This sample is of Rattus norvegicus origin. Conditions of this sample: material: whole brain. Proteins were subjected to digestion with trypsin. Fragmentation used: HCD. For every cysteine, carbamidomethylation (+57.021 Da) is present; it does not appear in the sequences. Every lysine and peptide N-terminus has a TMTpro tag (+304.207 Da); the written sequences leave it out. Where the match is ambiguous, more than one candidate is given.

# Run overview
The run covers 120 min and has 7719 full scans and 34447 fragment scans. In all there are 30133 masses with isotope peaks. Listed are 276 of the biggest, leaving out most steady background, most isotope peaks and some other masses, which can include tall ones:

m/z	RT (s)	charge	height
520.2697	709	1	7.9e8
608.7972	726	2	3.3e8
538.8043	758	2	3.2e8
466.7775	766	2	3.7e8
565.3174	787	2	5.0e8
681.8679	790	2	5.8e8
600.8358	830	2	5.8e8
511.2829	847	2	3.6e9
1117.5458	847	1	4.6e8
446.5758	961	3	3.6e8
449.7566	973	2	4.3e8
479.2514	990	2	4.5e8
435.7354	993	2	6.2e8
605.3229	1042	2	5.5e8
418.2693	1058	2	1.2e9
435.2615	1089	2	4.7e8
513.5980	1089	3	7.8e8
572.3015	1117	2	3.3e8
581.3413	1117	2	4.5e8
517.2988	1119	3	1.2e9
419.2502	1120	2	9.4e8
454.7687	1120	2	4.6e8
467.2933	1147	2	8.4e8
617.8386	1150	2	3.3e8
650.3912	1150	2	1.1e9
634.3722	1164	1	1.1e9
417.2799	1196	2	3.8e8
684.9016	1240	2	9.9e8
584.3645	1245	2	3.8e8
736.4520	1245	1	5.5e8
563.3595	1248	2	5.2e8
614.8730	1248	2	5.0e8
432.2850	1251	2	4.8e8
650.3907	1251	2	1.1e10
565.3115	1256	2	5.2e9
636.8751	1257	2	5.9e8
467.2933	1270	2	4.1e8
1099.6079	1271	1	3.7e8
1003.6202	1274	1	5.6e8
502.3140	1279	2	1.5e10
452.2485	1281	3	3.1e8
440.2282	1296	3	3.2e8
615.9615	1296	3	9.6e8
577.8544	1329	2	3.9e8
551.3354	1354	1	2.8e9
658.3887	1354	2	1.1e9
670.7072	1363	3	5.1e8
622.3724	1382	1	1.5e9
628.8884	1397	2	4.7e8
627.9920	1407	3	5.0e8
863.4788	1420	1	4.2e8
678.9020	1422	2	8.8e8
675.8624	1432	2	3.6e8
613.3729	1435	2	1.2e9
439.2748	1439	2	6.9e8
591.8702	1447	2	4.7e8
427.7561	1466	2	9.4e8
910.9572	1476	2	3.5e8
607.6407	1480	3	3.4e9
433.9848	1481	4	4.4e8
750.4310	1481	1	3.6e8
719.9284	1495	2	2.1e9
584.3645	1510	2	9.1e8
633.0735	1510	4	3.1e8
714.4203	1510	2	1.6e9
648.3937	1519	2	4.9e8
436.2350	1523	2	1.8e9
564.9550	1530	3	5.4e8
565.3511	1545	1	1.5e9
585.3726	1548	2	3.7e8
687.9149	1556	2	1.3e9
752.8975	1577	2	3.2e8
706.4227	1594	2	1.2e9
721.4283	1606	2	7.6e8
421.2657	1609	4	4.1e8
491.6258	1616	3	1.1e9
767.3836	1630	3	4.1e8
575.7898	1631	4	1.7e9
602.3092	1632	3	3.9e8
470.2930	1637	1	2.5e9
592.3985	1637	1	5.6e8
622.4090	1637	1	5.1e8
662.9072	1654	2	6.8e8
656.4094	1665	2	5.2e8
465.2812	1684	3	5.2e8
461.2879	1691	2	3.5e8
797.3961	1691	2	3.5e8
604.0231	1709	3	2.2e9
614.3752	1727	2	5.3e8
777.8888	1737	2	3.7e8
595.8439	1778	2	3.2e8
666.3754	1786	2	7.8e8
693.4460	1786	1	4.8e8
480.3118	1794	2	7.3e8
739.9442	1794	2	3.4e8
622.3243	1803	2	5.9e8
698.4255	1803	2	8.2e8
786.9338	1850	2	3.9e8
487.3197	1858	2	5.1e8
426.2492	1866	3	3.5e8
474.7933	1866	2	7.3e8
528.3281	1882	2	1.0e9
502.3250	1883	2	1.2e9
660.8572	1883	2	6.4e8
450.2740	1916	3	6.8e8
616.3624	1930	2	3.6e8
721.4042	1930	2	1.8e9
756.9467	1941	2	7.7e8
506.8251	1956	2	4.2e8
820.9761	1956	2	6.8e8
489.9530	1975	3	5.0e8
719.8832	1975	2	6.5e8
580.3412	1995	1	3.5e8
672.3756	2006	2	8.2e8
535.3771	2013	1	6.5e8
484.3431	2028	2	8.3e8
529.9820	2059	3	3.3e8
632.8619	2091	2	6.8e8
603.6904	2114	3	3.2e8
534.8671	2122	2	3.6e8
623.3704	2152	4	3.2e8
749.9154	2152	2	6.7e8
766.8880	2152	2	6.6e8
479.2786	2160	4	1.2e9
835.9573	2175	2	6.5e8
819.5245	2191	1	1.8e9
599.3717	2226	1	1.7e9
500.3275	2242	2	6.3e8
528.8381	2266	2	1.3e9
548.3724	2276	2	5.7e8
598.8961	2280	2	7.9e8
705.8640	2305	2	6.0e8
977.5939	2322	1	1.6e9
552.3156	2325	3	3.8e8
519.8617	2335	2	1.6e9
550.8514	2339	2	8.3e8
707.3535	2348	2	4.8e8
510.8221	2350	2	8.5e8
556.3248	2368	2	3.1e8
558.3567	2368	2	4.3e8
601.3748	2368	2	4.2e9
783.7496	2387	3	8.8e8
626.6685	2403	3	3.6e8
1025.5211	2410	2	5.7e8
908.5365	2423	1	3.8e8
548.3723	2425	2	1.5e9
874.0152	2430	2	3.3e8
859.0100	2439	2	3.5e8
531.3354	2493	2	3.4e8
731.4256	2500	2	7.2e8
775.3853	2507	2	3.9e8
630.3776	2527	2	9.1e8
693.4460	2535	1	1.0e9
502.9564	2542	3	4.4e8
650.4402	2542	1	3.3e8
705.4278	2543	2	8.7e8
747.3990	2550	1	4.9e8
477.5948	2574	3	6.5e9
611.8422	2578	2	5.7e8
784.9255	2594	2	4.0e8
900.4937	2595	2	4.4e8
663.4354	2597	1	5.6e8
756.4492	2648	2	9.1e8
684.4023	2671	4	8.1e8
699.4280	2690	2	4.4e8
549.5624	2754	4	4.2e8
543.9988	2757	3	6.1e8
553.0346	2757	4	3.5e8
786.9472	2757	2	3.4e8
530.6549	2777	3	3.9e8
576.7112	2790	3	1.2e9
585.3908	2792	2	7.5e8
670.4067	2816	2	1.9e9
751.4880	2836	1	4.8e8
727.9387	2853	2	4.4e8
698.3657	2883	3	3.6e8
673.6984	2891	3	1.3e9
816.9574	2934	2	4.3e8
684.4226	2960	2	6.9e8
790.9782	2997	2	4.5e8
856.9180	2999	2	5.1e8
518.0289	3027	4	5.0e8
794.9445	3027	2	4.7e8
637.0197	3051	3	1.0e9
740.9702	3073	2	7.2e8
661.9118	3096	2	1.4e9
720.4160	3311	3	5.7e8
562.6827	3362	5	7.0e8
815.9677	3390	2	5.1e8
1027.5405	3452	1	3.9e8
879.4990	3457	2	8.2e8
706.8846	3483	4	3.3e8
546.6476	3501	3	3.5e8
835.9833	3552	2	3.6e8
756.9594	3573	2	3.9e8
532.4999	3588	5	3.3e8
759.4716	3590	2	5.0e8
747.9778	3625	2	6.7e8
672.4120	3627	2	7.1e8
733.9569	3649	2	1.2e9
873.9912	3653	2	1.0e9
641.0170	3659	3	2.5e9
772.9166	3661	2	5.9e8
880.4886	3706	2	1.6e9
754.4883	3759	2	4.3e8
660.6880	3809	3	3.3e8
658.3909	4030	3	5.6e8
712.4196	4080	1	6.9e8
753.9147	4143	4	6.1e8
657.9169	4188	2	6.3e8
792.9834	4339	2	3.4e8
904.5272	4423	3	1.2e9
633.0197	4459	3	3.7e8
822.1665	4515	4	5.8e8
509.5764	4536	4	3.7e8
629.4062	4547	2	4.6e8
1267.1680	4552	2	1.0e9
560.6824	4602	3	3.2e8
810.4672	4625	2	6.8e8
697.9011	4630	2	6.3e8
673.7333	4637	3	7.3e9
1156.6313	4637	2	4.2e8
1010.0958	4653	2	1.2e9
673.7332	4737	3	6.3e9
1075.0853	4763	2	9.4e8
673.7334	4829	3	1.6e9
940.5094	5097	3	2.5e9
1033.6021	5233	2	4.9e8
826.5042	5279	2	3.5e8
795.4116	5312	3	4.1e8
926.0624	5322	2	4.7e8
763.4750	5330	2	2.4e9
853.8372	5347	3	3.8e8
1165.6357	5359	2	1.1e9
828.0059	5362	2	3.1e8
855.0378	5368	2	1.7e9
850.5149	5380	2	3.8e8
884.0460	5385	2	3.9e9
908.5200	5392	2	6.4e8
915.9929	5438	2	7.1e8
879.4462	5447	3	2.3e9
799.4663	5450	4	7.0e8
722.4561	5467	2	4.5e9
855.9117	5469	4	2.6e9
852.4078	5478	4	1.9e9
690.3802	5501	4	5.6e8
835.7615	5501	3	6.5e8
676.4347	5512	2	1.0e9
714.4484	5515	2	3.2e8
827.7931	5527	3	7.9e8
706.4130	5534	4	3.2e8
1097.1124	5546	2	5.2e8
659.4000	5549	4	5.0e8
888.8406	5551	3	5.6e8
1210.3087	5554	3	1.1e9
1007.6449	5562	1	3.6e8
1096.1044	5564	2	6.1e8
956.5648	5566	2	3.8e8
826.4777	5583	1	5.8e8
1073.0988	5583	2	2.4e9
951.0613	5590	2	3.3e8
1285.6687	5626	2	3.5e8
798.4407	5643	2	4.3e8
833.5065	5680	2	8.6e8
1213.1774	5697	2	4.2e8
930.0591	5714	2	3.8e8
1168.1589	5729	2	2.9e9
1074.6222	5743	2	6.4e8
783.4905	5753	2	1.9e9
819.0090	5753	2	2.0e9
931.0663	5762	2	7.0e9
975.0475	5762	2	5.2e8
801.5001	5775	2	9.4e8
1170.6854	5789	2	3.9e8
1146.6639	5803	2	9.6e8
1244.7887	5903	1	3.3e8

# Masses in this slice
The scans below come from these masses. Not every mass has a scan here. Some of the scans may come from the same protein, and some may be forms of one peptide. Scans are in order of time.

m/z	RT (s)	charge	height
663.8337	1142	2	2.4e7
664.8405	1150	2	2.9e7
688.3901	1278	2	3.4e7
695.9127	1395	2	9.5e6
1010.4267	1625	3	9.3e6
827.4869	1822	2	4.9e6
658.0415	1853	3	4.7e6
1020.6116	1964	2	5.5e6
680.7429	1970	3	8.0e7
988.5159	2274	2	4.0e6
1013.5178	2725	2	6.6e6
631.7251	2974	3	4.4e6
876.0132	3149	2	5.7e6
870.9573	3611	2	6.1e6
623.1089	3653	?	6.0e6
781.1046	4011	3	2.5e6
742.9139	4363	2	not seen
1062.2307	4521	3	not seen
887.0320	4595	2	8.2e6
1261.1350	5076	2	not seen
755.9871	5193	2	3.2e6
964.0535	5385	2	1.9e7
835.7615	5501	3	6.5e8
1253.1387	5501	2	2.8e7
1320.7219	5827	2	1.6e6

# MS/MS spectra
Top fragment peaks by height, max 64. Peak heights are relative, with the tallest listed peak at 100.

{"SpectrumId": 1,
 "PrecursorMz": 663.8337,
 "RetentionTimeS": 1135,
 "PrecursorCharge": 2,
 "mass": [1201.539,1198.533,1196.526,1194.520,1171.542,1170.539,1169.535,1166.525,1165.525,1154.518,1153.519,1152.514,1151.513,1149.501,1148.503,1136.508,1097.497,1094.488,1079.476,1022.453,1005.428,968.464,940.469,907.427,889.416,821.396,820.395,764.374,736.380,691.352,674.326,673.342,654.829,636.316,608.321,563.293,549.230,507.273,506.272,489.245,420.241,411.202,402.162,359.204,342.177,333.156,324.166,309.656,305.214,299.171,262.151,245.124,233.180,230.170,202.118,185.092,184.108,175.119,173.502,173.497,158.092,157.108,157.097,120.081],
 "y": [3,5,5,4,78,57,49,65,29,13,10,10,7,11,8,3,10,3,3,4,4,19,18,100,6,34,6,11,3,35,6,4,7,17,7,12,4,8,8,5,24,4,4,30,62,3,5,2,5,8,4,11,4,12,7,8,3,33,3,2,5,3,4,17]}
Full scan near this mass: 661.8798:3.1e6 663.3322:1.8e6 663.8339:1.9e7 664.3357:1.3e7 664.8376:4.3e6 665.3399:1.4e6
Candidate sequences:
  DSEQGFPSR, probability 99%
Protein: Protein piccolo (Pclo, Q9JKS6)
Fragment ions:
m/z 120.081: imm(F)
m/z 157.097: PS-28 internal
m/z 157.108: y1-18
m/z 158.092: y1-17
m/z 175.119: y1
m/z 185.092: PS internal
m/z 245.124: y2-17
m/z 262.151: y2
m/z 305.214: whole tag
m/z 333.156: QGF internal
m/z 342.177: y3-17
m/z 359.204: y3
m/z 402.162: SEQG internal
m/z 420.241: b1
m/z 489.245: y4-17
m/z 506.272: y4
m/z 507.273: b2
m/z 563.293: y5
m/z 608.321: a3
m/z 636.316: b3
m/z 654.829: precursor-18^2
m/z 673.342: y6-18
m/z 674.326: y6-17
m/z 691.352: y6
m/z 736.380: a4
m/z 764.374: b4
m/z 820.395: y7
m/z 821.396: b5
m/z 889.416: y8-18
m/z 907.427: y8
m/z 940.469: a6
m/z 968.464: b6

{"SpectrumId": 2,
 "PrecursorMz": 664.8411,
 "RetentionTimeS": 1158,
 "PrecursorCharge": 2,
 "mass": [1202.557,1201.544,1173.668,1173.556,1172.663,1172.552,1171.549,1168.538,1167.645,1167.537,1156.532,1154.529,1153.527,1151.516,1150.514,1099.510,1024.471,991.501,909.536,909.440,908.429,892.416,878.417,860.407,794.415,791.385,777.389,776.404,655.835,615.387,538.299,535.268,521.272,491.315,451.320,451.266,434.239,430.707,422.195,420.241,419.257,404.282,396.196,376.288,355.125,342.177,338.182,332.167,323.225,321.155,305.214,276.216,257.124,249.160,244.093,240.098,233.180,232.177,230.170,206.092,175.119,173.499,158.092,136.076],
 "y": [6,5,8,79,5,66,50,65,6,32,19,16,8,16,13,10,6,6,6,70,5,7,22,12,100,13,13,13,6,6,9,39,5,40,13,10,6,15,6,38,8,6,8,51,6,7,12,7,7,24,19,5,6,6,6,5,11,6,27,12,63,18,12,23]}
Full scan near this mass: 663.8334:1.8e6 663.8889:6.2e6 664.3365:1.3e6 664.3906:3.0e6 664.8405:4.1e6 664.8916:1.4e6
Candidate sequences:
  DDQQSLYR, probability 99%
Protein: MIA SH3 domain ER export factor 3 (Mia3, A0ABK0LMS4)
Fragment ions:
m/z 136.076: imm(Y)
m/z 158.092: y1-17
m/z 175.119: y1
m/z 244.093: DQ internal
m/z 257.124: QQ internal
m/z 305.214: whole tag
m/z 321.155: y2-17
m/z 338.182: y2
m/z 420.241: b1
m/z 434.239: y3-17
m/z 451.266: y3
m/z 521.272: y4-17
m/z 535.268: b2
m/z 538.299: y4
m/z 655.835: precursor-18^2
m/z 776.404: y6-18
m/z 777.389: y6-17
m/z 791.385: b4
m/z 794.415: y6
m/z 860.407: b5-18
m/z 878.417: b5
m/z 892.416: y7-17
m/z 909.440: y7
m/z 991.501: b6

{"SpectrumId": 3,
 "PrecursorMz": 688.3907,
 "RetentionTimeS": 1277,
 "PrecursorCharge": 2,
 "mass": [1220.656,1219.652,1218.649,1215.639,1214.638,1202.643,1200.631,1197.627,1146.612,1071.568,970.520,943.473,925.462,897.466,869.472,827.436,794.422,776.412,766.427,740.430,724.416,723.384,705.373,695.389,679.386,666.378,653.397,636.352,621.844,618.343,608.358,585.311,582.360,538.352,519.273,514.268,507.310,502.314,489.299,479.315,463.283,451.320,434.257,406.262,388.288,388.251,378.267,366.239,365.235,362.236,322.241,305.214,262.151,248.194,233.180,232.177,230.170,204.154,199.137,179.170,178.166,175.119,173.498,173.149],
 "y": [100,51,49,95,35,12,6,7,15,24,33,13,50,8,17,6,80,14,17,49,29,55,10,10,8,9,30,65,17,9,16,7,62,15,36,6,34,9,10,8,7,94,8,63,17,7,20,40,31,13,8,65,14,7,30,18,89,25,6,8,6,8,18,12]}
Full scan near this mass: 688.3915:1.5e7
Candidate sequences: no peptide assigned

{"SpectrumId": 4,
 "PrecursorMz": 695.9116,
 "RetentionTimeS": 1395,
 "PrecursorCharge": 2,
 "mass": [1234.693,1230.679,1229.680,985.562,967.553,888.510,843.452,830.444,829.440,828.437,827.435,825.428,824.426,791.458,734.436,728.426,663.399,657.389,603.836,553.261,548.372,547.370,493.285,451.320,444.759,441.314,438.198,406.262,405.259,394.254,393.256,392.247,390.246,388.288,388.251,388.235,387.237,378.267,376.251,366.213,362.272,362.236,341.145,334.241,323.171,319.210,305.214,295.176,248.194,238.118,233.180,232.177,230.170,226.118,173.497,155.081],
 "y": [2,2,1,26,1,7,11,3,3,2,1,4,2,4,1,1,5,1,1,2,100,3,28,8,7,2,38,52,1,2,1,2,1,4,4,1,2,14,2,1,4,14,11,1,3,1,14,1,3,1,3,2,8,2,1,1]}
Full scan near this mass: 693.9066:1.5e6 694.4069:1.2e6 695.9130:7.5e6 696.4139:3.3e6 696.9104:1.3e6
Candidate sequences:
  TPPGADPK, probability 99%
Protein: Anaphase-promoting complex subunit 10 (Anapc10, A6IYH7)
Fragment ions:
m/z 155.081: PG internal
m/z 226.118: PGA internal
m/z 305.214: whole tag
m/z 323.171: PPGA internal
m/z 341.145: PGAD internal
m/z 378.267: a1
m/z 406.262: b1
m/z 438.198: PPGAD internal
m/z 444.759: y6^2
m/z 451.320: y1
m/z 493.285: y7^2
m/z 548.372: y2
m/z 657.389: b4
m/z 663.399: y3
m/z 728.426: b5
m/z 734.436: y4
m/z 791.458: y5
m/z 843.452: b6
m/z 888.510: y6
m/z 967.553: y7-18
m/z 985.562: y7

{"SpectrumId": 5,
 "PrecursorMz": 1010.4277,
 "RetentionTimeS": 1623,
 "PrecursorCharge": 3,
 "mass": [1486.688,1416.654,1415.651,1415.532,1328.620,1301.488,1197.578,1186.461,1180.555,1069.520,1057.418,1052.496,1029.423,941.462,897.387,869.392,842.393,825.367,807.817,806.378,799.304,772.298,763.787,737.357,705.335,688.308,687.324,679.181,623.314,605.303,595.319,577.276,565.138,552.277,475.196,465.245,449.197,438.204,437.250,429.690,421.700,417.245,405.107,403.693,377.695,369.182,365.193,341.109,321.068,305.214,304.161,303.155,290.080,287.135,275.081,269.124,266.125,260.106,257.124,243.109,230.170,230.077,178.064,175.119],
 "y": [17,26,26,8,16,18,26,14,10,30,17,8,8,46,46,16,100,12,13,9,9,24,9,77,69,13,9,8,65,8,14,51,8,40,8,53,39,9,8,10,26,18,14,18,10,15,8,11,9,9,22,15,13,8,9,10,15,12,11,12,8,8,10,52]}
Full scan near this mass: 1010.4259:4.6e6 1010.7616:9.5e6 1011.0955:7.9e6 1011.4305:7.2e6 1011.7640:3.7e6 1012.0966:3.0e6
Candidate sequences:
  CSANCCEDNQASMQQVHQCIER, probability 99%
Protein: Protein FAM136A (Fam136a, B0BN94)
Fragment ions:
m/z 175.119: y1
m/z 230.077: DN internal
m/z 243.109: NQ internal
m/z 257.124: QQ internal
m/z 260.106: MQ internal
m/z 266.125: HQ internal
m/z 275.081: NC internal
m/z 287.135: y2-17
m/z 290.080: CE internal
m/z 304.161: y2
m/z 305.214: whole tag
m/z 321.068: CC internal
m/z 365.193: QVH internal
m/z 405.107: CED internal
m/z 417.245: y3
m/z 421.700: y6^2
m/z 437.250: a1
m/z 465.245: b1
m/z 475.196: SMQQ internal
m/z 552.277: b2
m/z 565.138: CCED internal
m/z 577.276: y4
m/z 595.319: a3
m/z 605.303: b3-18
m/z 623.314: b3
m/z 687.324: y5-18
m/z 688.308: y5-17
m/z 705.335: y5
m/z 737.357: b4
m/z 825.367: y6-17
m/z 842.393: y6
m/z 869.392: a5
m/z 897.387: b5
m/z 941.462: y7
m/z 1029.423: a6
m/z 1052.496: y8-17
m/z 1057.418: b6
m/z 1069.520: y8
m/z 1180.555: y9-17
m/z 1186.461: b7
m/z 1197.578: y9
m/z 1301.488: b8
m/z 1328.620: y10
m/z 1415.532: b9
m/z 1415.651: y11
m/z 1416.654: y11 isotope
m/z 1486.688: y12

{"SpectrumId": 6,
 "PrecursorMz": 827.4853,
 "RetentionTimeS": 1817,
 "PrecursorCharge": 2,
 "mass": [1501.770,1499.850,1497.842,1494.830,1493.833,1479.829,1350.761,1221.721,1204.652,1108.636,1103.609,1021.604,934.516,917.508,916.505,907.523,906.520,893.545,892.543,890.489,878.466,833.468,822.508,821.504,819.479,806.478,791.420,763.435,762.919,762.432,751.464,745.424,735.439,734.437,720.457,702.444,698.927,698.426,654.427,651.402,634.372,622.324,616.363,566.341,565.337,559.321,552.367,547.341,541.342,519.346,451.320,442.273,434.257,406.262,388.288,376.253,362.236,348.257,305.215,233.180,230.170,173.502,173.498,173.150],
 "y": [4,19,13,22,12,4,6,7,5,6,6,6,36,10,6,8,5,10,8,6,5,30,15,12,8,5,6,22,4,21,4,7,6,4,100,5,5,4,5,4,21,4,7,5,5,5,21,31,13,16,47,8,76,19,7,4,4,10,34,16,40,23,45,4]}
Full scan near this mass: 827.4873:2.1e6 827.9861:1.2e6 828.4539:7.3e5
Candidate sequences:
  EISQATPATK, probability 99%
Protein: G patch domain containing 8 (Gpatch8, A0A8I6G8E6)
Fragment ions:
m/z 305.215: whole tag
m/z 406.262: a1
m/z 434.257: b1
m/z 451.320: y1
m/z 519.346: a2
m/z 547.341: b2
m/z 552.367: y2
m/z 616.363: b3-18
m/z 634.372: b3
m/z 702.444: y4-18
m/z 720.457: y4
m/z 734.437: a4
m/z 762.432: b4
m/z 821.504: y5
m/z 833.468: b5
m/z 892.543: y6
m/z 906.520: a6
m/z 916.505: b6-18
m/z 934.516: b6

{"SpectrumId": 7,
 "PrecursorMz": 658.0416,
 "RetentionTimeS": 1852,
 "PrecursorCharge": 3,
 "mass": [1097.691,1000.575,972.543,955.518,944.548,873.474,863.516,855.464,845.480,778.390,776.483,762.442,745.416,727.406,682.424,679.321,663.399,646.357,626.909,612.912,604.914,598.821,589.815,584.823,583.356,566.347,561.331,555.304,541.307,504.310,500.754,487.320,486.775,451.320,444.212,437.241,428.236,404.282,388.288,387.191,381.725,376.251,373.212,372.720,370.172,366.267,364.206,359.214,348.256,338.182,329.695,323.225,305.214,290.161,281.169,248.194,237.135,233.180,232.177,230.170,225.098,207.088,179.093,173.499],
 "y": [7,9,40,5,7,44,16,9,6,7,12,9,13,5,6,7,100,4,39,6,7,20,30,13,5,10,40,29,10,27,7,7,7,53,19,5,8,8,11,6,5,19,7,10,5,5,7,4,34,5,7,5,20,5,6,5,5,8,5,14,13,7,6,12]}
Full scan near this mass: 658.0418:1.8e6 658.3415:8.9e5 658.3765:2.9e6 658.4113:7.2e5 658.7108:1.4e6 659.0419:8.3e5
Candidate sequences:
  AQGPSQVHSLPDK, probability 99%
Protein: MIA SH3 domain ER export factor 3 (Mia3, A0ABK0LMS4)
Fragment ions:
m/z 207.088: HS-18 internal
m/z 225.098: HS internal
m/z 237.135: VH internal
m/z 305.214: whole tag
m/z 338.182: HSL internal
m/z 348.256: a1
m/z 370.172: QGPS internal
m/z 376.251: b1
m/z 451.320: y1
m/z 504.310: b2
m/z 555.304: b8^2
m/z 561.331: b3
m/z 566.347: y2
m/z 589.815: b9-18^2
m/z 598.821: b9^2
m/z 646.357: b10-18^2
m/z 663.399: y3
m/z 727.406: b5-18
m/z 745.416: b5
m/z 776.483: y4
m/z 845.480: a6
m/z 855.464: b6-18
m/z 863.516: y5
m/z 873.474: b6
m/z 944.548: a7
m/z 955.518: b7-17
m/z 972.543: b7
m/z 1000.575: y6
Further peaks fit a co-eluting peptide: DGDSVHTASDVPLTPR/3 at m/z 657.67, with y5 583.356, b4 679.321, y6 682.424, b5 778.390

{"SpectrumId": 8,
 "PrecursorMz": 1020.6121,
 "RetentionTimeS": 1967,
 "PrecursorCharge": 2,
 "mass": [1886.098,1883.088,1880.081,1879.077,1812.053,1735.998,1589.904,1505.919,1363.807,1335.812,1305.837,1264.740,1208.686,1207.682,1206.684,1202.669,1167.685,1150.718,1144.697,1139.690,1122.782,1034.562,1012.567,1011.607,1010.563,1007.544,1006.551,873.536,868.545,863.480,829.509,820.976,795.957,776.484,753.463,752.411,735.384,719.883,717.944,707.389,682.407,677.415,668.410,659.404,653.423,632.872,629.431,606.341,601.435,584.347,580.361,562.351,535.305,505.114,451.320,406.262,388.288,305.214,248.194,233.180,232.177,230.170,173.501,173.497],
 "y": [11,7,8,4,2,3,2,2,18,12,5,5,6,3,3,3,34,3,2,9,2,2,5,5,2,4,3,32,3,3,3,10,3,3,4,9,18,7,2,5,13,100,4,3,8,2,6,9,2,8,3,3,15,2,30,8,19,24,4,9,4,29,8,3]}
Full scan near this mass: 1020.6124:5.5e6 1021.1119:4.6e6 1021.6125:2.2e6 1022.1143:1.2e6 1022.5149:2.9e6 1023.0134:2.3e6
Candidate sequences:
  TEAEKPVPEK, probability 99%
Protein: Protein piccolo (Pclo, Q9JKS6)
Fragment ions:
m/z 305.214: whole tag
m/z 406.262: b1
m/z 451.320: y1
m/z 535.305: b2
m/z 562.351: y2-18
m/z 580.361: y2
m/z 584.347: b5^2
m/z 606.341: b3
m/z 629.431: KPV internal
m/z 632.872: b6^2
m/z 653.423: y6^2
m/z 659.404: y3-18
m/z 677.415: y3
m/z 682.407: b7^2
m/z 707.389: a4
m/z 717.944: y7^2
m/z 735.384: b4
m/z 753.463: y8^2
m/z 776.484: y4
m/z 873.536: y5
m/z 1011.607: precursor-18^2
m/z 1139.690: a5
m/z 1167.685: b5
m/z 1264.740: b6
m/z 1305.837: y6
m/z 1335.812: a7
m/z 1363.807: b7
m/z 1505.919: y8
m/z 1589.904: b9

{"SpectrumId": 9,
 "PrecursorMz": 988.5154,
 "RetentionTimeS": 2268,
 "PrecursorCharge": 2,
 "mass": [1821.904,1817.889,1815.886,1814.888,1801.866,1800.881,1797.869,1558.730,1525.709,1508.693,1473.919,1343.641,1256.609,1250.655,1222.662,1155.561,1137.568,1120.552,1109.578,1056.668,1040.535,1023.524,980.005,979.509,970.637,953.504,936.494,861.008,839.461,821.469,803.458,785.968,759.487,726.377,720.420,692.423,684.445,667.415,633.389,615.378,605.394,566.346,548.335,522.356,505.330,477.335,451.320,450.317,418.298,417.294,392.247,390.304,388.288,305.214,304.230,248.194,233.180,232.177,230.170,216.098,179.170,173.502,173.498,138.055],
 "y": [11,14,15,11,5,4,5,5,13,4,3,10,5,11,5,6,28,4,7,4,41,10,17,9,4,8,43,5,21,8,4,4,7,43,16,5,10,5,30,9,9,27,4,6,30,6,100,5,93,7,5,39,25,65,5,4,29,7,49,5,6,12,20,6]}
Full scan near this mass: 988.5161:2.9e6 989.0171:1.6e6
Candidate sequences:
  LSQSTDSNLCDK, probability 99%
Protein: Armadillo repeat-containing protein 8 (Armc8, F1M943)
Fragment ions:
m/z 216.098: SQ internal
m/z 305.214: whole tag
m/z 390.304: a1
m/z 418.298: b1
m/z 451.320: y1
m/z 477.335: a2
m/z 505.330: b2
m/z 548.335: y2-18
m/z 566.346: y2
m/z 605.394: a3
m/z 615.378: b3-18
m/z 633.389: b3
m/z 692.423: a4
m/z 720.420: b4
m/z 726.377: y3
m/z 803.458: b5-18
m/z 821.469: b5
m/z 839.461: y4
m/z 936.494: b6
m/z 953.504: y5
m/z 979.509: precursor-18^2
m/z 980.005: precursor-17^2
m/z 1023.524: b7
m/z 1040.535: y6
m/z 1109.578: a8
m/z 1120.552: b8-17
m/z 1137.568: b8
m/z 1155.561: y7
m/z 1222.662: a9
m/z 1250.655: b9
m/z 1256.609: y8
m/z 1343.641: y9
m/z 1508.693: b11-17
m/z 1525.709: b11
m/z 1558.730: y11

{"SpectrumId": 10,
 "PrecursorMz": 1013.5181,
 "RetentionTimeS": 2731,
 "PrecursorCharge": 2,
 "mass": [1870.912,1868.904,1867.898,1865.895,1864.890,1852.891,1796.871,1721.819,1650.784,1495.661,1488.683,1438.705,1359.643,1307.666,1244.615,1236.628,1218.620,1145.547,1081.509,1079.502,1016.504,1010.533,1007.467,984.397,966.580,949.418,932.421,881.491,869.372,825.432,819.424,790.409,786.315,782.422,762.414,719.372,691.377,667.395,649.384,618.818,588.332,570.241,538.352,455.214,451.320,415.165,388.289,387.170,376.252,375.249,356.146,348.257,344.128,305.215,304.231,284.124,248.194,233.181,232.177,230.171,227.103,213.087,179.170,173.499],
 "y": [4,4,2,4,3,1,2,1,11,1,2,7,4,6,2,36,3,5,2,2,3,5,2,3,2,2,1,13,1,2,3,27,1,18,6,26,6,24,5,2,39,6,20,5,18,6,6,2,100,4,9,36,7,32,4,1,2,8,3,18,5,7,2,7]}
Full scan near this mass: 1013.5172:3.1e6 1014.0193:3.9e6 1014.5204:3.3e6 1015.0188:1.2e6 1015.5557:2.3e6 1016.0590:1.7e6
Candidate sequences:
  APDMAPEEVDESK, probability 99%
Protein: Neurabin-2 (Ppp1r9b, O35274)
Fragment ions:
m/z 213.087: PD internal
m/z 227.103: PE internal
m/z 305.215: whole tag
m/z 344.128: PDM internal
m/z 348.257: a1
m/z 356.146: PEE internal
m/z 376.252: b1
m/z 415.165: PDMA internal
m/z 451.320: y1
m/z 455.214: PEEV internal
m/z 538.352: y2
m/z 570.241: PEEVD internal
m/z 588.332: b3
m/z 618.818: y8^2
m/z 649.384: y3-18
m/z 667.395: y3
m/z 691.377: a4
m/z 719.372: b4
m/z 762.414: a5
m/z 782.422: y4
m/z 790.409: b5
m/z 881.491: y5
m/z 1010.533: y6
m/z 1016.504: b7
m/z 1145.547: b8
m/z 1218.620: y8-18
m/z 1236.628: y8
m/z 1244.615: b9
m/z 1307.666: y9
m/z 1359.643: b10
m/z 1438.705: y10
m/z 1488.683: b11
m/z 1650.784: y12

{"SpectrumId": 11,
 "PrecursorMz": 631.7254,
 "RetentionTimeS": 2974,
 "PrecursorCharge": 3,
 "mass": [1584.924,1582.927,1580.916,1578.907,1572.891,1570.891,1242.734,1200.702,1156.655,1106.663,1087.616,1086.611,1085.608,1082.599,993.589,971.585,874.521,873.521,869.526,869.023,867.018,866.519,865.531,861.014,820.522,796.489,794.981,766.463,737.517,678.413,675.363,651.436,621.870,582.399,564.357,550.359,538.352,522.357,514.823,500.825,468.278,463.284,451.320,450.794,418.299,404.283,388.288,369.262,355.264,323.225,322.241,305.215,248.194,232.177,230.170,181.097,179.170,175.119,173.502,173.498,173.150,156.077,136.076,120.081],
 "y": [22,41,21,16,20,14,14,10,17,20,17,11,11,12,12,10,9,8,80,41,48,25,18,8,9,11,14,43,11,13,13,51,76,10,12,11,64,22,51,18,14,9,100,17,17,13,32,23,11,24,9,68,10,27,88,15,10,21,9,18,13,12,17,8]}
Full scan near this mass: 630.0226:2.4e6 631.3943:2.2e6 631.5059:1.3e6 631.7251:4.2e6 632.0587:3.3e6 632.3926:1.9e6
Candidate sequences:
  KYQVDLSK, probability 99%
Protein: Sodium/potassium-transporting ATPase subunit alpha-2 (Atp1a2, P06686)
Fragment ions:
m/z 136.076: imm(Y)
m/z 305.215: whole tag
m/z 369.262: b1^2
m/z 450.794: b2^2
m/z 451.320: y1
m/z 514.823: b3^2
m/z 538.352: y2
m/z 564.357: b4^2
m/z 621.870: b5^2
m/z 651.436: y3
m/z 678.413: b6^2
m/z 737.517: b1
m/z 766.463: y4
m/z 865.531: y5
m/z 993.589: y6
m/z 1156.655: y7
m/z 1242.734: b5

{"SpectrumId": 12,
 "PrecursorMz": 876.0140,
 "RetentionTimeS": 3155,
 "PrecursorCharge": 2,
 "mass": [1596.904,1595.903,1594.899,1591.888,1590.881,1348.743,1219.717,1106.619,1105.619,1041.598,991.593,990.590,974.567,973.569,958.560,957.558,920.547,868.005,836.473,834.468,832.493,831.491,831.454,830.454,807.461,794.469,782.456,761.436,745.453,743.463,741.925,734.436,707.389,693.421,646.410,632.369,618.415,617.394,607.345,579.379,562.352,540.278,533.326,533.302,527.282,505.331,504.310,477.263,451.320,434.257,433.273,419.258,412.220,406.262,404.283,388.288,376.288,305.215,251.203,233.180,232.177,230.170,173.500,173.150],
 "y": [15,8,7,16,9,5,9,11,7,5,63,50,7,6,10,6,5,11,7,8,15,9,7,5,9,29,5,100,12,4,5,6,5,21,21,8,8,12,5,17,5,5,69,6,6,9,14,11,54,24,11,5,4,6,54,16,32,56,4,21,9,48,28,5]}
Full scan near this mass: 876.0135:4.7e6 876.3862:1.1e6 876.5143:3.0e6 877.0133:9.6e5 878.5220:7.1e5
Candidate sequences:
  VEIDPVTNQK, probability 99%
Protein: Target of rapamycin complex 2 subunit MAPKAP1 (Mapkap1, Q6AYF1)
Fragment ions:
m/z 305.215: whole tag
m/z 376.288: a1
m/z 404.283: b1
m/z 412.220: PVTN internal
m/z 451.320: y1
m/z 505.331: a2
m/z 533.326: b2
m/z 540.278: PVTNQ internal
m/z 562.352: y2-17
m/z 579.379: y2
m/z 618.415: a3
m/z 646.410: b3
m/z 693.421: y3
m/z 761.436: b4
m/z 794.469: y4
m/z 957.558: b6
m/z 973.569: y6-17
m/z 990.590: y6
m/z 1105.619: y7

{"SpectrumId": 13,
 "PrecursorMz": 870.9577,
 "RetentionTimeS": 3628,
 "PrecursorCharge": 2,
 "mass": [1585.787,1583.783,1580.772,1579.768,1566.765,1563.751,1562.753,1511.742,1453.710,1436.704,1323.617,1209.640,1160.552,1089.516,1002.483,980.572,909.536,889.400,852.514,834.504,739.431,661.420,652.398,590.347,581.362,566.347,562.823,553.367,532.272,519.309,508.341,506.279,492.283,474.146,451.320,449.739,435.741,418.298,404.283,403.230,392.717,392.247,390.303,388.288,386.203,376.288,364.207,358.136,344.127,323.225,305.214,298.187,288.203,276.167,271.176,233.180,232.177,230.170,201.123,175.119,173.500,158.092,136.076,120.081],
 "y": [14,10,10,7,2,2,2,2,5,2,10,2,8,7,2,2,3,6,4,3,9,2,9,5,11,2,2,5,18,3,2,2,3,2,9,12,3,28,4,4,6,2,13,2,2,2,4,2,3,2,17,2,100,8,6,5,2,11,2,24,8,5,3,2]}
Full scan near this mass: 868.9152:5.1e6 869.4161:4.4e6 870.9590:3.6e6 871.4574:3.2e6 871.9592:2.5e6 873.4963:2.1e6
Candidate sequences:
  LYASLGANDEDIR, probability 99%
Protein: Armadillo repeat-containing protein 8 (Armc8, F1M943)
Fragment ions:
m/z 136.076: imm(Y)
m/z 158.092: y1-17
m/z 175.119: y1
m/z 201.123: SL internal
m/z 271.176: y2-17
m/z 288.203: y2
m/z 305.214: whole tag
m/z 358.136: GAND internal
m/z 386.203: y3-17
m/z 390.303: a1
m/z 403.230: y3
m/z 418.298: b1
m/z 474.146: NDED internal
m/z 532.272: y4
m/z 553.367: a2
m/z 581.362: b2
m/z 652.398: b3
m/z 739.431: b4
m/z 834.504: b5-18
m/z 852.514: b5
m/z 889.400: y8
m/z 909.536: b6
m/z 980.572: b7
m/z 1002.483: y9
m/z 1089.516: y10
m/z 1160.552: y11
m/z 1209.640: b9
m/z 1323.617: y12
m/z 1453.710: b11

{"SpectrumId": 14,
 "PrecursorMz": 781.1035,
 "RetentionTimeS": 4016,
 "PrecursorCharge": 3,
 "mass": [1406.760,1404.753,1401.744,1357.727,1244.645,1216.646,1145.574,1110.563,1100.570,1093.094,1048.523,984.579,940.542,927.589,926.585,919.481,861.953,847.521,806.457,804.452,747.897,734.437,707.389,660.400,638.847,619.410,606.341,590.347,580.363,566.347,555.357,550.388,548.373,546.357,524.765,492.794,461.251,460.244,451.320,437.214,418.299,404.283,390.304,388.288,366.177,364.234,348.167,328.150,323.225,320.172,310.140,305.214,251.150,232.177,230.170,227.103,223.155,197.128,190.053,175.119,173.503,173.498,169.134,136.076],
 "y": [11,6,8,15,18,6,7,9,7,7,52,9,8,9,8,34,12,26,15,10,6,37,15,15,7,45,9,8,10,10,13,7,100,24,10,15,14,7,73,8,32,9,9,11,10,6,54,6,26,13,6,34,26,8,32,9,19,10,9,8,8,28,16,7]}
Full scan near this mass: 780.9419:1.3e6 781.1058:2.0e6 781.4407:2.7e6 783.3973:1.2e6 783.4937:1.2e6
Candidate sequences:
  LQNSGDEPVLHLDAPK, probability 99%
Protein: Golgi-associated, olfactory signaling regulator (Gfy, M0RCZ2)
Fragment ions:
m/z 169.134: PV-28 internal
m/z 197.128: PV internal
m/z 223.155: LH-28 internal
m/z 227.103: EP internal
m/z 251.150: LH internal
m/z 305.214: whole tag
m/z 364.234: LHL internal
m/z 366.177: HLD internal
m/z 390.304: a1
m/z 418.299: b1
m/z 437.214: HLDA internal
m/z 451.320: y1
m/z 492.794: y6^2
m/z 546.357: b2
m/z 548.373: y2
m/z 619.410: y3
m/z 660.400: b3
m/z 734.437: y4
m/z 747.897: b11^2
m/z 804.452: b5
m/z 847.521: y5
m/z 861.953: b13^2
m/z 919.481: b6
m/z 984.579: y6
m/z 1048.523: b7
m/z 1145.574: b8
m/z 1216.646: a9
m/z 1244.645: b9
m/z 1357.727: b10

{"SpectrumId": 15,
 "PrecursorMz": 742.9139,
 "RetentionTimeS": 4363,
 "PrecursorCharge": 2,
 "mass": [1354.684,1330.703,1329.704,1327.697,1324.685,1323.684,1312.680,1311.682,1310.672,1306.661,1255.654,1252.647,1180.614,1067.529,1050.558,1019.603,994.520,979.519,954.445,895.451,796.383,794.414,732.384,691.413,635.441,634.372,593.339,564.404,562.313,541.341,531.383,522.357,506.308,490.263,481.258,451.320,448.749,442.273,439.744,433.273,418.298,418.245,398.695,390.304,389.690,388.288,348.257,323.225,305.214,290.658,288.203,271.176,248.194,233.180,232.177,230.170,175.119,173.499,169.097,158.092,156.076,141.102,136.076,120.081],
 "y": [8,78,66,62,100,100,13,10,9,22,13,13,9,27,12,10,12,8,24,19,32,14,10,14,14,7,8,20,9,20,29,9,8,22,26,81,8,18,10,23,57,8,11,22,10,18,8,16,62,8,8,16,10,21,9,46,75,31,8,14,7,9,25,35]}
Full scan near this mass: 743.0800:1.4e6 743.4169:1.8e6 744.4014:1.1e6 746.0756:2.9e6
Candidate sequences:
  LLCSNSAFLR, probability 99%
Protein: NEDD8-activating enzyme E1 regulatory subunit (Nae1, Q9Z1A5)
Fragment ions:
m/z 120.081: imm(F)
m/z 158.092: y1-17
m/z 175.119: y1
m/z 271.176: y2-17
m/z 288.203: y2
m/z 305.214: whole tag
m/z 390.304: a1
m/z 418.245: y3-17
m/z 418.298: b1
m/z 506.308: y4
m/z 531.383: b2
m/z 593.339: y5
m/z 691.413: b3
m/z 794.414: y7
m/z 954.445: y8
m/z 979.519: b6
m/z 1050.558: b7
m/z 1067.529: y9

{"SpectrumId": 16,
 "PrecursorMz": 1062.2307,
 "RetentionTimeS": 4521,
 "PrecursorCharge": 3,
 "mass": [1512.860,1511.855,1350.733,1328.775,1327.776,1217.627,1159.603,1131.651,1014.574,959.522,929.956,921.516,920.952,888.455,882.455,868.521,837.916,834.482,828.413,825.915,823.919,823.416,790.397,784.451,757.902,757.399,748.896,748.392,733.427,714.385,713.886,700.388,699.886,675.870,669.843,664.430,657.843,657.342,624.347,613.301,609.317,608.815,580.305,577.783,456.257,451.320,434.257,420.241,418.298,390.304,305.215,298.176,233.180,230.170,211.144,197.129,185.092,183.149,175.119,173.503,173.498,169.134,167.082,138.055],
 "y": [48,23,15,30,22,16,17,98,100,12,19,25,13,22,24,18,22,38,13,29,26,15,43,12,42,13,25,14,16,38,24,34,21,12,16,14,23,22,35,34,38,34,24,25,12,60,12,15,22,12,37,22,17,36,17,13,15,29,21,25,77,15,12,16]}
Candidate sequences:
  RGSGAPEAEGPLSCPSPVPISPLPAPSPR, probability 99%
Protein: calcium/calmodulin-dependent protein kinase (Camk2b, A6IKR9)
Fragment ions:
m/z 175.119: y1
m/z 298.176: PLS internal
m/z 305.215: whole tag
m/z 456.257: y4
m/z 580.305: b9^2
m/z 608.815: b10^2
m/z 609.317: b10^2 isotope
m/z 624.347: y6
m/z 657.342: b11^2
m/z 657.843: b11^2 isotope
m/z 713.886: b12^2
m/z 714.385: b12^2 isotope
m/z 733.427: b5
m/z 748.392: b13-18^2
m/z 748.896: b13-18^2 isotope
m/z 757.399: b13^2
m/z 828.413: b14-18^2
m/z 834.482: y8
m/z 920.952: b16-17^2
m/z 921.516: y9
m/z 959.522: b7
m/z 1131.651: y11
m/z 1159.603: b9
m/z 1217.627: y24-18^2
m/z 1327.776: y13
m/z 1328.775: y13 isotope
m/z 1511.855: y15

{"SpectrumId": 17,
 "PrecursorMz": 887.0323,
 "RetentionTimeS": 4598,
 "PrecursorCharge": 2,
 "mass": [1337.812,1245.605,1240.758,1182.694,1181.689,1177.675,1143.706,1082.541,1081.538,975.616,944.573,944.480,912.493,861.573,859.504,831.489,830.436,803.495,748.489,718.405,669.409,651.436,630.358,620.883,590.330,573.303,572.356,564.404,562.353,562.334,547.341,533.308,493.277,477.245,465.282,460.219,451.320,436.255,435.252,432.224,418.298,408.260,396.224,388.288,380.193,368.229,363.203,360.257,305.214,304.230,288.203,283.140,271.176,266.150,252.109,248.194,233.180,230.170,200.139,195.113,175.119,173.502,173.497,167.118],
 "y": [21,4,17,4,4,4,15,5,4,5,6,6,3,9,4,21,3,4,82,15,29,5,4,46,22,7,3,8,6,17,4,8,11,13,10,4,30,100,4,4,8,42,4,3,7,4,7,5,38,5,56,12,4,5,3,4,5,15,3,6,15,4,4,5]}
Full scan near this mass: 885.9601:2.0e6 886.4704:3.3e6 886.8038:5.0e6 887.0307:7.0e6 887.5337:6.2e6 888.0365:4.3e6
Candidate sequences:
  MPPPANLPSLK, probability 99%
Protein: Protein PRRC2A (Prrc2a, Q6MG48)
Fragment ions:
m/z 167.118: PP-28 internal
m/z 195.113: PP internal
m/z 266.150: PPA internal
m/z 283.140: PAN internal
m/z 305.214: whole tag
m/z 363.203: PPPA internal
m/z 380.193: PPAN internal
m/z 396.224: PANL internal
m/z 408.260: a1
m/z 436.255: b1
m/z 451.320: y1
m/z 477.245: PPPAN internal
m/z 493.277: PPANL internal
m/z 533.308: b2
m/z 564.404: y2
m/z 572.356: y8^2
m/z 590.330: PPPANL internal
m/z 620.883: y9^2
m/z 630.358: b3
m/z 651.436: y3
m/z 669.409: y10^2
m/z 748.489: y4
m/z 861.573: y5
m/z 912.493: b6
m/z 975.616: y6
m/z 1143.706: y8
m/z 1240.758: y9
m/z 1337.812: y10

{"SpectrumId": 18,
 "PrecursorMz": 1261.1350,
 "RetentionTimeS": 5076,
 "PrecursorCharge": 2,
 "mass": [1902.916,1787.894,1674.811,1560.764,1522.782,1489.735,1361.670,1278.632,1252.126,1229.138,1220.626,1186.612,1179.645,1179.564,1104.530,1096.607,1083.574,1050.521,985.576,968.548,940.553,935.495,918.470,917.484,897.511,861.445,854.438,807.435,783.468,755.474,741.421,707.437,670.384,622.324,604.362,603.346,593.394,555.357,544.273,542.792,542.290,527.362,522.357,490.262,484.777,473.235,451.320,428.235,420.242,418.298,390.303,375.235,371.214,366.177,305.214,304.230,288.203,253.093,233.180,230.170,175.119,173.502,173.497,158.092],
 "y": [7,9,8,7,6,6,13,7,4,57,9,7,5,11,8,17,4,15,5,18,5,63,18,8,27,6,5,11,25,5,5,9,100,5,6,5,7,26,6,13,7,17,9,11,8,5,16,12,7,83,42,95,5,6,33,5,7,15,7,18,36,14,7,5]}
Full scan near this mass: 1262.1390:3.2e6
Candidate sequences:
  LHDINAQM[Oxidation]VEDQGFLDSLR, probability 99%
Protein: AP-2 complex subunit beta (Ap2b1, P62944)
Fragment ions:
m/z 158.092: y1-17
m/z 175.119: y1
m/z 253.093: HD internal
m/z 288.203: y2
m/z 305.214: whole tag
m/z 366.177: HDI internal
m/z 375.235: y3
m/z 390.303: a1
m/z 418.298: b1
m/z 473.235: y4-17
m/z 490.262: y4
m/z 527.362: a2
m/z 555.357: b2
m/z 603.346: y5
m/z 670.384: b3
m/z 755.474: a4
m/z 783.468: b4
m/z 807.435: y7
m/z 897.511: b5
m/z 917.484: y8-18
m/z 918.470: y8-17
m/z 935.495: y8
m/z 940.553: a6
m/z 968.548: b6
m/z 1050.521: y9
m/z 1096.607: b7
m/z 1179.564: y10
m/z 1179.645: b8-64
m/z 1229.138: precursor-64^2
m/z 1252.126: precursor-18^2
m/z 1278.632: y11
m/z 1361.670: y12-64
m/z 1489.735: y13-64
m/z 1522.782: b11-64
m/z 1560.764: y14-64
m/z 1674.811: y15-64
m/z 1787.894: y16-64
m/z 1902.916: y17-64

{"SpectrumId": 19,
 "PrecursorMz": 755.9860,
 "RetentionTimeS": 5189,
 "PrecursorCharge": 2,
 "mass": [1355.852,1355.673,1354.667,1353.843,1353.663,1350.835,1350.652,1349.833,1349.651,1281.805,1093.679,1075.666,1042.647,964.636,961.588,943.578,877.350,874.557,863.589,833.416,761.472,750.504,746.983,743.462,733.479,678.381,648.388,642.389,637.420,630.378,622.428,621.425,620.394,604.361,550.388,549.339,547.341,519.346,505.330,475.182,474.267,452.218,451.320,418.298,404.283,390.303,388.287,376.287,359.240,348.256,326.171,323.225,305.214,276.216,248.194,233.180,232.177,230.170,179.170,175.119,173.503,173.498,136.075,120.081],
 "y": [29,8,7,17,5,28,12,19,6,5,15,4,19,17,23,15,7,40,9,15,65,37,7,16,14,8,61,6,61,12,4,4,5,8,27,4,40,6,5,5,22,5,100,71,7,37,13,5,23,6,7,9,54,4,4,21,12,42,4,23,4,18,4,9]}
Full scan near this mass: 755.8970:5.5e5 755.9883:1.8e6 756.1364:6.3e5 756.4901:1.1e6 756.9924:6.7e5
Candidate sequences:
  IETIISVK, probability 99%
Protein: Tetraspanin-2 (Tspan2, Q9JJW1)
Fragment ions:
m/z 305.214: whole tag
m/z 390.303: a1
m/z 418.298: b1
m/z 451.320: y1
m/z 519.346: a2
m/z 547.341: b2
m/z 550.388: y2
m/z 620.394: a3
m/z 630.378: b3-18
m/z 637.420: y3
m/z 648.388: b3
m/z 733.479: y4-17
m/z 743.462: b4-18
m/z 746.983: precursor-18^2
m/z 750.504: y4
m/z 761.472: b4
m/z 863.589: y5
m/z 874.557: b5
m/z 943.578: b6-18
m/z 961.588: b6
m/z 964.636: y6
m/z 1042.647: b7-18
m/z 1075.666: y7-18
m/z 1093.679: y7

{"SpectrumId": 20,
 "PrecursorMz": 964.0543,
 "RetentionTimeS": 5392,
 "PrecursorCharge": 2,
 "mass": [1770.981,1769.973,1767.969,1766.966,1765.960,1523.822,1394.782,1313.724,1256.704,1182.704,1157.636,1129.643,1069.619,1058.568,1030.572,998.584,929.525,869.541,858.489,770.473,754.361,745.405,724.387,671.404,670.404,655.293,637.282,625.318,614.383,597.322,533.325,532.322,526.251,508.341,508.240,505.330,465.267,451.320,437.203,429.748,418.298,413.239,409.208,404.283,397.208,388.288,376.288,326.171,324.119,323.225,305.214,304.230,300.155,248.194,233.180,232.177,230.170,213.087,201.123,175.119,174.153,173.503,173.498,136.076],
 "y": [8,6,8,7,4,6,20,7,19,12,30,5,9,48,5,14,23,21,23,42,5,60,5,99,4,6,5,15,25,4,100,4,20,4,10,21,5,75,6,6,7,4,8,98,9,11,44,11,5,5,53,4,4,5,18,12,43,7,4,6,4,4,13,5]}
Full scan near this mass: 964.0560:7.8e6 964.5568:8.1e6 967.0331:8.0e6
Candidate sequences:
  VEPDLAEVVGYK, probability 99%
Protein: Acyl-coenzyme A diphosphatase NUDT19 (Nudt19, Q6AYD9)
Fragment ions:
m/z 136.076: imm(Y)
m/z 213.087: PD internal
m/z 300.155: DLA internal
m/z 305.214: whole tag
m/z 326.171: PDL internal
m/z 376.288: a1
m/z 397.208: PDLA internal
m/z 404.283: b1
m/z 413.239: LAEV internal
m/z 451.320: y1
m/z 505.330: a2
m/z 526.251: PDLAE internal
m/z 533.325: b2
m/z 614.383: y2
m/z 625.318: PDLAEV internal
m/z 671.404: y3
m/z 745.405: b4
m/z 770.473: y4
m/z 858.489: b5
m/z 869.541: y5
m/z 929.525: b6
m/z 998.584: y6
m/z 1030.572: a7
m/z 1058.568: b7
m/z 1069.619: y7
m/z 1129.643: a8
m/z 1157.636: b8
m/z 1182.704: y8
m/z 1256.704: b9
m/z 1313.724: b10
m/z 1394.782: y10
m/z 1523.822: y11

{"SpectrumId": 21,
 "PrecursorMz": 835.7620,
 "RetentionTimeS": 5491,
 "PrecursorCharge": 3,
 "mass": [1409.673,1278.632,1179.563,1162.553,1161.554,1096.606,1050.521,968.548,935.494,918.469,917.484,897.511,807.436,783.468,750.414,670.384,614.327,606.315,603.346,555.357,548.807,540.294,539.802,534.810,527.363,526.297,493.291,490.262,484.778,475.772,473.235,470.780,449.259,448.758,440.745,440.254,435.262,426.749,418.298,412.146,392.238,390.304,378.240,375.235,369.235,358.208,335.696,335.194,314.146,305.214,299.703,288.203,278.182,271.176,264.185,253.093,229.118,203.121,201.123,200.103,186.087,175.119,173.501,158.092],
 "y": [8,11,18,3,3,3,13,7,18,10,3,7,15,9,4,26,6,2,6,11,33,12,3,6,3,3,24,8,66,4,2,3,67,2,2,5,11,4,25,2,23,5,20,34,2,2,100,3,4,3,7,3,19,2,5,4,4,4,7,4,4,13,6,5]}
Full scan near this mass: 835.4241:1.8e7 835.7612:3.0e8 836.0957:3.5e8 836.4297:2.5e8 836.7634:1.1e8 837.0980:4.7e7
Against scan 18, this peptide measures about 15.99 Da lighter. Recurring here: that scan's y3, y4, y5, y7, y8, y9, y10 and y11.
Candidate sequences:
  LHDINAQMVEDQGFLDSLR, probability 99%
Protein: AP-2 complex subunit beta (Ap2b1, P62944)
Fragment ions:
m/z 158.092: y1-17
m/z 175.119: y1
m/z 186.087: NA internal
m/z 200.103: AQ internal
m/z 201.123: SL internal
m/z 229.118: DI internal
m/z 253.093: HD internal
m/z 271.176: y2-17
m/z 278.182: b2^2
m/z 288.203: y2
m/z 305.214: whole tag
m/z 314.146: NAQ internal
m/z 335.696: b3^2
m/z 358.208: y3-17
m/z 375.235: y3
m/z 390.304: a1
m/z 392.238: b4^2
m/z 418.298: b1
m/z 440.254: b5-18^2
m/z 440.745: b5-17^2
m/z 449.259: b5^2
m/z 473.235: y4-17
m/z 475.772: b6-18^2
m/z 484.778: b6^2
m/z 490.262: y4
m/z 527.363: a2
m/z 539.802: b7-18^2
m/z 540.294: b7-17^2
m/z 548.807: b7^2
m/z 555.357: b2
m/z 603.346: y5
m/z 614.327: b8^2
m/z 670.384: b3
m/z 750.414: y6
m/z 783.468: b4
m/z 807.436: y7
m/z 897.511: b5
m/z 917.484: y8-18
m/z 935.494: y8
m/z 968.548: b6
m/z 1050.521: y9
m/z 1096.606: b7
m/z 1161.554: y10-18
m/z 1162.553: y10-18 isotope
m/z 1179.563: y10
m/z 1278.632: y11
m/z 1409.673: y12

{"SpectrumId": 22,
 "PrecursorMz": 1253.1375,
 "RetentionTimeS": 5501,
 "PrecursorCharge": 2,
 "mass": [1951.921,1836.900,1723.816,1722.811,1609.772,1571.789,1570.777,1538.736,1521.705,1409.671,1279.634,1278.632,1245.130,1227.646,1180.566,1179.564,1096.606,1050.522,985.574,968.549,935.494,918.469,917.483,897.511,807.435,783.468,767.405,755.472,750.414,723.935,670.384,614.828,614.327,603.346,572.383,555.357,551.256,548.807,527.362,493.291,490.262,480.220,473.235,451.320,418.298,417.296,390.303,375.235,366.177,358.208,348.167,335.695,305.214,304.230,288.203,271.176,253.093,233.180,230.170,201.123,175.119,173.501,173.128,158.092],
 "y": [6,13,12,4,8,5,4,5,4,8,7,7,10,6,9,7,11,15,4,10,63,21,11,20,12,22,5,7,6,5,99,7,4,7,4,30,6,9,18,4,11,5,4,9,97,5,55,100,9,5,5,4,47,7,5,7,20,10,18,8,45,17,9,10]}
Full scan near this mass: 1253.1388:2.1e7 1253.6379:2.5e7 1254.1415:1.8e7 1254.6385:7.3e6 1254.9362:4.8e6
The same neutral mass as scan 21, at another charge and at about the same time. Recurring here: scan 21's y5, y6, y7, y8, y9, y10, y11 and y12.
Candidate sequences:
  LHDINAQMVEDQGFLDSLR, probability 99%
Protein: AP-2 complex subunit beta (Ap2b1, P62944)
Fragment ions:
m/z 158.092: y1-17
m/z 173.128: SL-28 internal
m/z 175.119: y1
m/z 201.123: SL internal
m/z 253.093: HD internal
m/z 271.176: y2-17
m/z 288.203: y2
m/z 305.214: whole tag
m/z 358.208: y3-17
m/z 366.177: HDI internal
m/z 375.235: y3
m/z 390.303: a1
m/z 418.298: b1
m/z 473.235: y4-17
m/z 480.220: HDIN internal
m/z 490.262: y4
m/z 527.362: a2
m/z 555.357: b2
m/z 603.346: y5
m/z 670.384: b3
m/z 750.414: y6
m/z 755.472: a4
m/z 783.468: b4
m/z 807.435: y7
m/z 897.511: b5
m/z 917.483: y8-18
m/z 935.494: y8
m/z 968.549: b6
m/z 1050.522: y9
m/z 1096.606: b7
m/z 1179.564: y10
m/z 1180.566: y10 isotope
m/z 1227.646: b8
m/z 1278.632: y11
m/z 1279.634: y11 isotope
m/z 1409.671: y12
m/z 1570.777: b11
m/z 1571.789: b11 isotope
m/z 1722.811: y15

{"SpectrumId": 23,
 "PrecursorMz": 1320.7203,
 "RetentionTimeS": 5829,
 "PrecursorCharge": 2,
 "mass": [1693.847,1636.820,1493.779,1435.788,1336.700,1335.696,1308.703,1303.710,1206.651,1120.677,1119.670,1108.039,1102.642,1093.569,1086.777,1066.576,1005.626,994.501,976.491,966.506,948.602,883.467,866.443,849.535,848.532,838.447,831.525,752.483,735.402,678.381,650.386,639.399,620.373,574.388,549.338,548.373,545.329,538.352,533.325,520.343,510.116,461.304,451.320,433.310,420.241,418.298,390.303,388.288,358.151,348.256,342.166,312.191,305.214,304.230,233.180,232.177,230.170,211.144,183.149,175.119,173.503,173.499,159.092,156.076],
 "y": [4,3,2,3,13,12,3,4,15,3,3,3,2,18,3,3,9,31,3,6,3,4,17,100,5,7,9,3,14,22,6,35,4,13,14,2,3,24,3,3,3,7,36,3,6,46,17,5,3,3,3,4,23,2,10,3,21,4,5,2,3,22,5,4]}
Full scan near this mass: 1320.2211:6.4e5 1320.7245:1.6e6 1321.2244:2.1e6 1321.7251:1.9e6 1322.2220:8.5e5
Candidate sequences:
  LMEGMQVLEWNGVPLTSK, probability 99%
Protein: Protein piccolo (Pclo, Q9JKS6)
Fragment ions:
m/z 159.092: imm(W)
m/z 183.149: PL-28 internal
m/z 211.144: PL internal
m/z 305.214: whole tag
m/z 312.191: PLT internal
m/z 358.151: WNG internal
m/z 390.303: a1
m/z 418.298: b1
m/z 433.310: y1-18
m/z 451.320: y1
m/z 520.343: y2-18
m/z 538.352: y2
m/z 549.338: b2
m/z 639.399: y3
m/z 650.386: a3
m/z 678.381: b3
m/z 735.402: b4
m/z 752.483: y4
m/z 831.525: y5-18
m/z 838.447: a5
m/z 849.535: y5
m/z 866.443: b5
m/z 948.602: y6
m/z 966.506: a6
m/z 976.491: b6-18
m/z 994.501: b6
m/z 1005.626: y7
m/z 1093.569: b7
m/z 1102.642: y8-17
m/z 1119.670: y8
m/z 1120.677: y8 isotope
m/z 1206.651: b8
m/z 1335.696: b9
m/z 1336.700: b9 isotope

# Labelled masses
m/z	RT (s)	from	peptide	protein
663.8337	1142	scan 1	DSEQGFPSR	Pclo
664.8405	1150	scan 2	DDQQSLYR	Mia3
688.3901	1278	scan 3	unknown	-
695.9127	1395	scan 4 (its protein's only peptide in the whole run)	TPPGADPK	Anapc10 (rests on one peptide)
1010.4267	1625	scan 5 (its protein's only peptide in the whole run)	CSANCCEDNQASMQQVHQCIER	Fam136a (rests on one peptide)
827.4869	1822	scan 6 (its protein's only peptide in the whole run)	EISQATPATK	Gpatch8 (rests on one peptide)
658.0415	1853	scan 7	AQGPSQVHSLPDK	Mia3
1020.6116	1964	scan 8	TEAEKPVPEK	Pclo
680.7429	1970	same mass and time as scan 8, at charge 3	TEAEKPVPEK	Pclo
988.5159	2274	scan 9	LSQSTDSNLCDK	Armc8
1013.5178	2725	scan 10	APDMAPEEVDESK	Ppp1r9b
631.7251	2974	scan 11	KYQVDLSK	Atp1a2
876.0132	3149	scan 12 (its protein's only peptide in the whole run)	VEIDPVTNQK	Mapkap1 (rests on one peptide)
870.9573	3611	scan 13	LYASLGANDEDIR	Armc8
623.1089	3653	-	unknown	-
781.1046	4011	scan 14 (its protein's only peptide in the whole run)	LQNSGDEPVLHLDAPK	Gfy (rests on one peptide)
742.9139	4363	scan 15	LLCSNSAFLR	Nae1
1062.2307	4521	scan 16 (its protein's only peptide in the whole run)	RGSGAPEAEGPLSCPSPVPISPLPAPSPR	Camk2b (rests on one peptide)
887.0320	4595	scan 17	MPPPANLPSLK	Prrc2a
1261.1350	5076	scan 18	LHDINAQM[Oxidation]VEDQGFLDSLR	Ap2b1
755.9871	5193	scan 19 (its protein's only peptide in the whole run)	IETIISVK	Tspan2 (rests on one peptide)
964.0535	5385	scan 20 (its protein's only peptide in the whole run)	VEPDLAEVVGYK	Nudt19 (rests on one peptide)
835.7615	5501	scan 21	LHDINAQMVEDQGFLDSLR	Ap2b1
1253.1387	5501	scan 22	LHDINAQMVEDQGFLDSLR	Ap2b1
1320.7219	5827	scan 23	LMEGMQVLEWNGVPLTSK	Pclo

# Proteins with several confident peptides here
- Scans 1, 8 and 23: 3 peptides of Protein piccolo (Pclo, Q9JKS6). These scans cover residues 1116-1125, 1429-1437 and 4495-4512 of its 5085 residues.
- Scans 2 and 7: 2 peptides of MIA SH3 domain ER export factor 3 (Mia3, A0ABK0LMS4). These scans cover residues 808-820 and 919-926 of its 1968 residues.
- Scans 9 and 13: 2 peptides of Armadillo repeat-containing protein 8 (Armc8, F1M943). These scans cover residues 364-376 and 652-663 of its 673 residues.